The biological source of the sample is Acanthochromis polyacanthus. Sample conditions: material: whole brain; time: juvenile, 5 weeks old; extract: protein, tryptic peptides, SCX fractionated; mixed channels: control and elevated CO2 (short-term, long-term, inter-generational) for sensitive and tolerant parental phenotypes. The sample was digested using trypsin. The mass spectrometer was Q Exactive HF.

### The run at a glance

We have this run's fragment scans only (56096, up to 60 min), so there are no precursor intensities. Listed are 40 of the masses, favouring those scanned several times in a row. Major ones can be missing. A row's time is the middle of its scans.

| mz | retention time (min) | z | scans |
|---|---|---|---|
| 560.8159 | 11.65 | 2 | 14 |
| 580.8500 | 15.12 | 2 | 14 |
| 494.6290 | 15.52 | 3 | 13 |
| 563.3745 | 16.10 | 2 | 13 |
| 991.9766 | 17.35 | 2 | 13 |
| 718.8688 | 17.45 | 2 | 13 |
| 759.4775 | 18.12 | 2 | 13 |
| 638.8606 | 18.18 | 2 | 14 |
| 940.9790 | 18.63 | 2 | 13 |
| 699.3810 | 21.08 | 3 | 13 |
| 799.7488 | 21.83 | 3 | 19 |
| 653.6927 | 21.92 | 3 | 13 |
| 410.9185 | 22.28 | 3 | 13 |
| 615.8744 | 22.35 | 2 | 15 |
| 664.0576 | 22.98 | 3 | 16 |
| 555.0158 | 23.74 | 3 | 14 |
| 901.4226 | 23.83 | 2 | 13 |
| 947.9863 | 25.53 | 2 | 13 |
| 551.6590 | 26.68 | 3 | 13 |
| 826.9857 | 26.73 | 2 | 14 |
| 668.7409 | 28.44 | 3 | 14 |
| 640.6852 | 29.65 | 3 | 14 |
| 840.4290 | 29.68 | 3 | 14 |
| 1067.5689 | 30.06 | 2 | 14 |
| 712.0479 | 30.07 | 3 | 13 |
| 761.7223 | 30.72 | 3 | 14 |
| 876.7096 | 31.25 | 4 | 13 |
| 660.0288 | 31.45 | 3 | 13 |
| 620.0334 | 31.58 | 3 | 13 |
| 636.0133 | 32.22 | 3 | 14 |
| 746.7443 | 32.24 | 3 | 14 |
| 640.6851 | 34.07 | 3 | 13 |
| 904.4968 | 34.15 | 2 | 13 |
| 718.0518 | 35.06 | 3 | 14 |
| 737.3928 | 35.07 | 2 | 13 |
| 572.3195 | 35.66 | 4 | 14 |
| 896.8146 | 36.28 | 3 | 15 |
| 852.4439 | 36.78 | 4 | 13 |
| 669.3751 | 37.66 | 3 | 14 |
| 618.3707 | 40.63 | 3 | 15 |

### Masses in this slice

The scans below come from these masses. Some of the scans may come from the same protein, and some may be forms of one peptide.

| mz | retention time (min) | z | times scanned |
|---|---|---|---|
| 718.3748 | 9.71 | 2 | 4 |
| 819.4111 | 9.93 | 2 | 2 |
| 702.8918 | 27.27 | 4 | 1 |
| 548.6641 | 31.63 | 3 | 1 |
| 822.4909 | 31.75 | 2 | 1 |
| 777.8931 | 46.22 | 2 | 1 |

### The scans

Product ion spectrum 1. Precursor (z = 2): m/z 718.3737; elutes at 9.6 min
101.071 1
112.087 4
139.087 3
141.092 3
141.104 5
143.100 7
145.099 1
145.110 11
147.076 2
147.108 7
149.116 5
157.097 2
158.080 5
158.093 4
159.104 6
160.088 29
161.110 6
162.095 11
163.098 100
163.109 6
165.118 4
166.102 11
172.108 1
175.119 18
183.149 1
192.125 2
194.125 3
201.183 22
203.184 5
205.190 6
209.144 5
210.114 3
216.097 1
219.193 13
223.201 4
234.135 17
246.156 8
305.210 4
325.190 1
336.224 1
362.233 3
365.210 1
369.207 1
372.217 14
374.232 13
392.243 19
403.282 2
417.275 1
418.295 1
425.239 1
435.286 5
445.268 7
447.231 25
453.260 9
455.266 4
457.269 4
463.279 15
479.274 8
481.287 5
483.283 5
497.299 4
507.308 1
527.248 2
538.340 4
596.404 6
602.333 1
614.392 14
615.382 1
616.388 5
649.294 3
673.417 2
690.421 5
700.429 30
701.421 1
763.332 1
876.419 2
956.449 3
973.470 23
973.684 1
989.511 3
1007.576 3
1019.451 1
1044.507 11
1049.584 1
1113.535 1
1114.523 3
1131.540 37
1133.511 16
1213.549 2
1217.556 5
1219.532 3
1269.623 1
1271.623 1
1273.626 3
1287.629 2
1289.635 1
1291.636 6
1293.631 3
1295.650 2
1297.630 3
Top candidate: [+304.2054]-SAPLNSDSQGR
Est. probability: 0.99
Other contenders: none close
Interpreted peaks: [(101.071, "immonium Q"), (112.087, "immonium R-NH3"), (158.093, "y_1-NH3"), (175.119, "y_1"), (305.210, "tag ion"), (392.243, "b_1"), (435.286, "a_2"), (445.268, "b_2-H2O"), (447.231, "y_4"), (463.279, "b_2"), (649.294, "y_6"), (673.417, "b_4"), (763.332, "y_7"), (876.419, "y_8"), (956.449, "y_9-NH3"), (973.470, "y_9"), (989.511, "b_7"), (1044.507, "y_10")]

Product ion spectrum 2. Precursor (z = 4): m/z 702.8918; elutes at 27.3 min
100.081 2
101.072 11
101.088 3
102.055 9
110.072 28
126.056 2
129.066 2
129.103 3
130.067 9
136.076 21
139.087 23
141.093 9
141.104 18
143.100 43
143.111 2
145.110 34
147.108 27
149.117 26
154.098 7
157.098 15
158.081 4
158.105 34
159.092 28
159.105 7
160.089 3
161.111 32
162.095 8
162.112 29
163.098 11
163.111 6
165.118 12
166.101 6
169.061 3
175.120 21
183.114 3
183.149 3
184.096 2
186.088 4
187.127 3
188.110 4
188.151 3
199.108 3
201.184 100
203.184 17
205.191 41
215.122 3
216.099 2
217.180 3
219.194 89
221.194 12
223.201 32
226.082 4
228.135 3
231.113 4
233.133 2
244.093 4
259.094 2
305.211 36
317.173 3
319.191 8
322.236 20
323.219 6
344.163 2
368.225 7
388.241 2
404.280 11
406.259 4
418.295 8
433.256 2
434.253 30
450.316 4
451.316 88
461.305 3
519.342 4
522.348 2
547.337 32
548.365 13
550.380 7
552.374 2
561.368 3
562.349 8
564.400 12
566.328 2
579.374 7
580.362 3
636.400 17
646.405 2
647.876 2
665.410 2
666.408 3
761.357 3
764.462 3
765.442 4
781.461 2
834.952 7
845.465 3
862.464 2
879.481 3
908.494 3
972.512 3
Top candidate: [+304.2054]-ELPTFK[+304.2054]DNDFLNEGQK[+304.2054] with an M+1 precursor
Est. probability: 0.99
Other contenders: none close
Interpreted peaks: [(101.072, "immonium Q"), (102.055, "immonium E"), (305.211, "tag ion"), (406.259, "a_1"), (434.253, "b_1"), (451.316, "y_1"), (519.342, "a_2"), (547.337, "b_2"), (561.368, "y_2-H2O"), (562.349, "y_2-NH3"), (579.374, "y_2"), (636.400, "y_3"), (765.442, "y_4"), (834.952, "b_9 2+"), (879.481, "y_5"), (908.494, "b_10 2+")]

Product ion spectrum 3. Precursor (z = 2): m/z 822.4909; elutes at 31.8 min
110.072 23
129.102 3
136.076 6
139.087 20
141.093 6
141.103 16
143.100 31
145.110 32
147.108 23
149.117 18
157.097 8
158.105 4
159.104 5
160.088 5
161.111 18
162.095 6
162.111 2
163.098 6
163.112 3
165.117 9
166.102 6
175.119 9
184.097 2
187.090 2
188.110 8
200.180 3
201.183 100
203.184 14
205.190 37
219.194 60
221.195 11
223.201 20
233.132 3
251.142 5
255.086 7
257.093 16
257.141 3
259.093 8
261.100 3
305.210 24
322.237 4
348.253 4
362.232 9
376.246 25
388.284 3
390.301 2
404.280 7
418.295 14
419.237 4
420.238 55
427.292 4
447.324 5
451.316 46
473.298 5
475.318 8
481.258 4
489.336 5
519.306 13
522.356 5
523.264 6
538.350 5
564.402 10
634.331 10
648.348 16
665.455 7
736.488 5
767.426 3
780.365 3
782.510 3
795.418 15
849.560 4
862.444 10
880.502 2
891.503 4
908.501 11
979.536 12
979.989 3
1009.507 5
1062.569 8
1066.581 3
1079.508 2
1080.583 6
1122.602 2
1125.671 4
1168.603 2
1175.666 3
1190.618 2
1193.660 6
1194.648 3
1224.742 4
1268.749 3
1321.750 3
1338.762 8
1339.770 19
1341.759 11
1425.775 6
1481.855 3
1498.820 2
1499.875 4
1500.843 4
Top candidate: [+304.2054]-DVEFLATLK[+304.2054]
Est. probability: 0.99
Other contenders: none close
Interpreted peaks: [(305.210, "tag ion"), (420.238, "b_1"), (451.316, "y_1"), (519.306, "b_2"), (564.402, "y_2"), (648.348, "b_3"), (665.455, "y_3"), (736.488, "y_4"), (767.426, "a_4"), (795.418, "b_4"), (849.560, "y_5"), (880.502, "a_5"), (908.501, "b_5"), (979.536, "b_6"), (1062.569, "b_7-H2O"), (1080.583, "b_7"), (1125.671, "y_7"), (1175.666, "b_8-H2O"), (1193.660, "b_8"), (1224.742, "y_8")]

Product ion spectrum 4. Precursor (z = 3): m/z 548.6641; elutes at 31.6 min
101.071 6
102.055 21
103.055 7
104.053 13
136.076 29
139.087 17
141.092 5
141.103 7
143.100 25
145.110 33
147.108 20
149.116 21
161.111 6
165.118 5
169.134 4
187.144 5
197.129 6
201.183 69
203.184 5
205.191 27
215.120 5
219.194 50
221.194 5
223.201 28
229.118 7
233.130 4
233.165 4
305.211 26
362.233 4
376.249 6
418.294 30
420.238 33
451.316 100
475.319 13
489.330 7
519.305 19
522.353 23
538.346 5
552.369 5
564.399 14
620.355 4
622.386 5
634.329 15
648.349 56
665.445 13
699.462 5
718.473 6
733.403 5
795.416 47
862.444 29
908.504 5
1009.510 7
The same neutral mass as scan 3, in a different charge state and at about the same time. The peaks in common include scan 3's b_1, b_2, b_3, b_4, b_5, y_1, y_2 and y_3.
Top candidate: [+304.2054]-DVEFLATLK[+304.2054]
Est. probability: 0.99
Other contenders: none close
Interpreted peaks: [(102.055, "immonium E"), (305.211, "tag ion"), (420.238, "b_1"), (451.316, "y_1"), (519.305, "b_2"), (564.399, "y_2"), (620.355, "a_3"), (648.349, "b_3"), (665.445, "y_3"), (718.473, "y_4-H2O"), (795.416, "b_4"), (908.504, "b_5")]

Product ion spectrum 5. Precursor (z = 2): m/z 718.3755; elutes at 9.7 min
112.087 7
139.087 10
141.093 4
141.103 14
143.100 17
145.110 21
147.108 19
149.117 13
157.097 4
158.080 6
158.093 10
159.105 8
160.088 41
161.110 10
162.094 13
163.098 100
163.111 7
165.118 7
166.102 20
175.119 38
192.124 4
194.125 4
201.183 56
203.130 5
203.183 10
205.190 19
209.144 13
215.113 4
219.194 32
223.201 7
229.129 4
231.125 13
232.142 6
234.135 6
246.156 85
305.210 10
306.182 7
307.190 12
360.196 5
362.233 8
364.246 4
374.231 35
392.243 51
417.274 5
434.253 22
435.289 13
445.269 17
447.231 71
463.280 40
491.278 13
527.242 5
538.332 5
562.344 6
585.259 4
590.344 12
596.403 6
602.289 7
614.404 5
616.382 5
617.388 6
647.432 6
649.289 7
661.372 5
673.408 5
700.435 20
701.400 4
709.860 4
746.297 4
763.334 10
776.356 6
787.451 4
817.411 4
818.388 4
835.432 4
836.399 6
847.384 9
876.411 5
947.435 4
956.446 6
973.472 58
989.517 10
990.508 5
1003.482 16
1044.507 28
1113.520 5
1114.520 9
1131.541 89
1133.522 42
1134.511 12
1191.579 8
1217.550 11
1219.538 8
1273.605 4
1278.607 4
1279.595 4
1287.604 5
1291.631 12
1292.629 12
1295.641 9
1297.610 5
Same precursor as scan 1 and at about the same time. The peaks in common include that scan's b_7, y_1, y_4, y_6, y_7, y_8, y_9 and y_10.
Top candidate: [+304.2054]-SAPLNSDSQGR
Est. probability: 0.99
Other contenders: none close
Interpreted peaks: [(112.087, "immonium R-NH3"), (158.093, "y_1-NH3"), (175.119, "y_1"), (215.113, "y_2-NH3"), (232.142, "y_2"), (305.210, "tag ion"), (360.196, "y_3"), (364.246, "a_1"), (392.243, "b_1"), (435.289, "a_2"), (445.269, "b_2-H2O"), (447.231, "y_4"), (463.280, "b_2"), (527.242, "internal PLNSD"), (649.289, "y_6"), (673.408, "b_4"), (709.860, "parent-NH3 2+"), (746.297, "y_7-NH3"), (763.334, "y_7"), (787.451, "b_5"), (876.411, "y_8"), (956.446, "y_9-NH3"), (973.472, "y_9"), (989.517, "b_7"), (1044.507, "y_10")]
Probable second peptide in the scan: [+304.2054]-EGVASSPGSDAR/2 at m/z 718.87, with y_2 246.156, b_2 491.278, b_3 590.344, y_6 602.289, y_8 776.356, y_9 847.384, y_11 1003.482, b_10 1191.579

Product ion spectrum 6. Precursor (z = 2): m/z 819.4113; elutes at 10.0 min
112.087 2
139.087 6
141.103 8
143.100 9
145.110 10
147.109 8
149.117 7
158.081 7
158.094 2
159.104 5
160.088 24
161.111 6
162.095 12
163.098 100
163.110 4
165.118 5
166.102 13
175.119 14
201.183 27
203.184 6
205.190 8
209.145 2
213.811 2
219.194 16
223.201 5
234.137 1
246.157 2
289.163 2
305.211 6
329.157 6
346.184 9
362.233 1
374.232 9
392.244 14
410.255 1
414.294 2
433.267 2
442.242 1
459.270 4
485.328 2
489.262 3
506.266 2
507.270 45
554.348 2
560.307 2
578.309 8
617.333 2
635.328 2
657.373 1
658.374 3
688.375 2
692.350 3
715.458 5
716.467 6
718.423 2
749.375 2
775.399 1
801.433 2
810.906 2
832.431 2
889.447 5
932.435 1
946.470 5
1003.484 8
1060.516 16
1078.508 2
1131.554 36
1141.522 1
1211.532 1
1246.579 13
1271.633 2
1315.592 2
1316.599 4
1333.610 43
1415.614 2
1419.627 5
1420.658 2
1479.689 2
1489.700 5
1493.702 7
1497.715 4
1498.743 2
Top candidate: [+304.2054]-SDAGGGGGSAGTLGGGR
Est. probability: 0.99
Other contenders: none close
Interpreted peaks: [(112.087, "immonium R-NH3"), (158.094, "y_1-NH3"), (175.119, "y_1"), (289.163, "y_3"), (305.211, "tag ion"), (329.157, "y_4-NH3"), (346.184, "y_4"), (392.244, "b_1"), (442.242, "y_5-NH3"), (459.270, "y_5"), (489.262, "b_2-H2O"), (507.270, "b_2"), (560.307, "y_6"), (578.309, "b_3"), (617.333, "y_7"), (635.328, "b_4"), (688.375, "y_8"), (692.350, "b_5"), (749.375, "b_6"), (775.399, "y_9"), (810.906, "parent-NH3 2+"), (832.431, "y_10"), (889.447, "y_11"), (932.435, "b_9-H2O"), (946.470, "y_12"), (1003.484, "y_13"), (1060.516, "y_14"), (1078.508, "b_11"), (1131.554, "y_15"), (1246.579, "y_16")]

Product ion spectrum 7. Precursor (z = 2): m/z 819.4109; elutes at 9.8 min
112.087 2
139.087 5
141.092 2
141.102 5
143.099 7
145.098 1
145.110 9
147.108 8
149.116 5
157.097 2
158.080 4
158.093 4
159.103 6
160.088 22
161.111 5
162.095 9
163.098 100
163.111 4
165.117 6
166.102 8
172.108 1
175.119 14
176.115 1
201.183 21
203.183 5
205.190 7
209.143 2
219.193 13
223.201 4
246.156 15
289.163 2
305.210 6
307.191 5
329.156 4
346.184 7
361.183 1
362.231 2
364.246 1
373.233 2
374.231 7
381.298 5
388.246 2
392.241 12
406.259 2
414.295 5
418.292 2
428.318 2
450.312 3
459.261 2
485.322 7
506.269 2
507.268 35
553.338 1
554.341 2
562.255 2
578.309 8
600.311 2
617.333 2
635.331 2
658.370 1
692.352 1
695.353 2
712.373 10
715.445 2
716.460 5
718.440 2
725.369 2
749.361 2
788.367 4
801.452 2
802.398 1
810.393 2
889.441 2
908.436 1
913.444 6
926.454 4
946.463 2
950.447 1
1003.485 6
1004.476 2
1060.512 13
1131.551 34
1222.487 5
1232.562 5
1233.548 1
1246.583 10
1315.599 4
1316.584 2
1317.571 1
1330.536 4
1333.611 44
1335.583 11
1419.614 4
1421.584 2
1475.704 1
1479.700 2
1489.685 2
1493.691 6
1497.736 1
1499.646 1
The same precursor as scan 6 and at about the same time. The peaks in common include that scan's y_5, y_7, y_11, y_12, y_13, y_14, y_15 and y_16.
Top candidate: [+304.2054]-SDAGGGGGSAGTLGGGR
Est. probability: 0.99
Other contenders: none close
Interpreted peaks: [(112.087, "immonium R-NH3"), (158.093, "y_1-NH3"), (175.119, "y_1"), (289.163, "y_3"), (305.210, "tag ion"), (329.156, "y_4-NH3"), (346.184, "y_4"), (364.246, "a_1"), (392.241, "b_1"), (459.261, "y_5"), (507.268, "b_2"), (578.309, "b_3"), (600.311, "y_7-NH3"), (617.333, "y_7"), (635.331, "b_4"), (692.352, "b_5"), (749.361, "b_6"), (810.393, "parent-H2O 2+"), (889.441, "y_11"), (946.463, "y_12"), (950.447, "b_9"), (1003.485, "y_13"), (1060.512, "y_14"), (1131.551, "y_15"), (1246.583, "y_16")]

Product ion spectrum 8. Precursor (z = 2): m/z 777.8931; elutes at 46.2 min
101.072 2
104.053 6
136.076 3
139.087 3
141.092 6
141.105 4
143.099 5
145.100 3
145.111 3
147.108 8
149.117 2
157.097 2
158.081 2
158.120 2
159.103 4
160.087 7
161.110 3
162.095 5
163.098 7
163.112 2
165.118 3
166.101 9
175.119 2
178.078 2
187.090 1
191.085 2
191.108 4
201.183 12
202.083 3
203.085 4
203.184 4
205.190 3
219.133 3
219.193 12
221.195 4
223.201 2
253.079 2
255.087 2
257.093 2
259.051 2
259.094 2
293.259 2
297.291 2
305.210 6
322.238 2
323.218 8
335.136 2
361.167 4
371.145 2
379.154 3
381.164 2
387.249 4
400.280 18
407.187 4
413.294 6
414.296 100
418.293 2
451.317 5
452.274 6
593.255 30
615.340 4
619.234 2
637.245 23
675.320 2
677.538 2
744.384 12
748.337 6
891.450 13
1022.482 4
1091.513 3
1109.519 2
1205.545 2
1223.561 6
Top candidate: [+304.2054]-FYEFMSNILS
Est. probability: 0.90
Other contenders: none close
Interpreted peaks: [(104.053, "immonium M"), (136.076, "immonium Y"), (219.133, "y_2"), (305.210, "tag ion"), (452.274, "b_1"), (615.340, "b_2"), (744.384, "b_3"), (891.450, "b_4"), (1022.482, "b_5"), (1091.513, "b_6-H2O"), (1109.519, "b_6"), (1205.545, "b_7-H2O"), (1223.561, "b_7")]

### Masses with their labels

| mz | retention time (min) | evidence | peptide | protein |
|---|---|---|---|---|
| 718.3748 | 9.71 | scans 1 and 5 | [+304.2054]-SAPLNSDSQGR | 1-phosphatidylinositol-5-phosphate 4-kinase (A0A3Q1FS99) |
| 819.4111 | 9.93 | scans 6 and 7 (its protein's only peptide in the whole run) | [+304.2054]-SDAGGGGGSAGTLGGGR | Transmembrane protein 229B (A0A3Q1G043) (rests on one peptide) |
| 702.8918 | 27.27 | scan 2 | [+304.2054]-ELPTFK[+304.2054]DNDFLNEGQK[+304.2054] with an M+1 precursor | 1-phosphatidylinositol-5-phosphate 4-kinase (A0A3Q1FS99) |
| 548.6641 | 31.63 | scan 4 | [+304.2054]-DVEFLATLK[+304.2054] | 1-phosphatidylinositol-5-phosphate 4-kinase (A0A3Q1FS99) |
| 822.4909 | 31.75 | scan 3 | [+304.2054]-DVEFLATLK[+304.2054] | 1-phosphatidylinositol-5-phosphate 4-kinase (A0A3Q1FS99) |
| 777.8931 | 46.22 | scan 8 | [+304.2054]-FYEFMSNILS | 1-phosphatidylinositol-5-phosphate 4-kinase (A0A3Q1FS99) |

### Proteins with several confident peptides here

- Scans 1, 2, 3, 4, 5 and 8: 4 peptides of 1-phosphatidylinositol-5-phosphate 4-kinase (A0A3Q1FS99). These scans cover residues 119-129, 229-244, 262-270 and 403-412 of its 412 residues.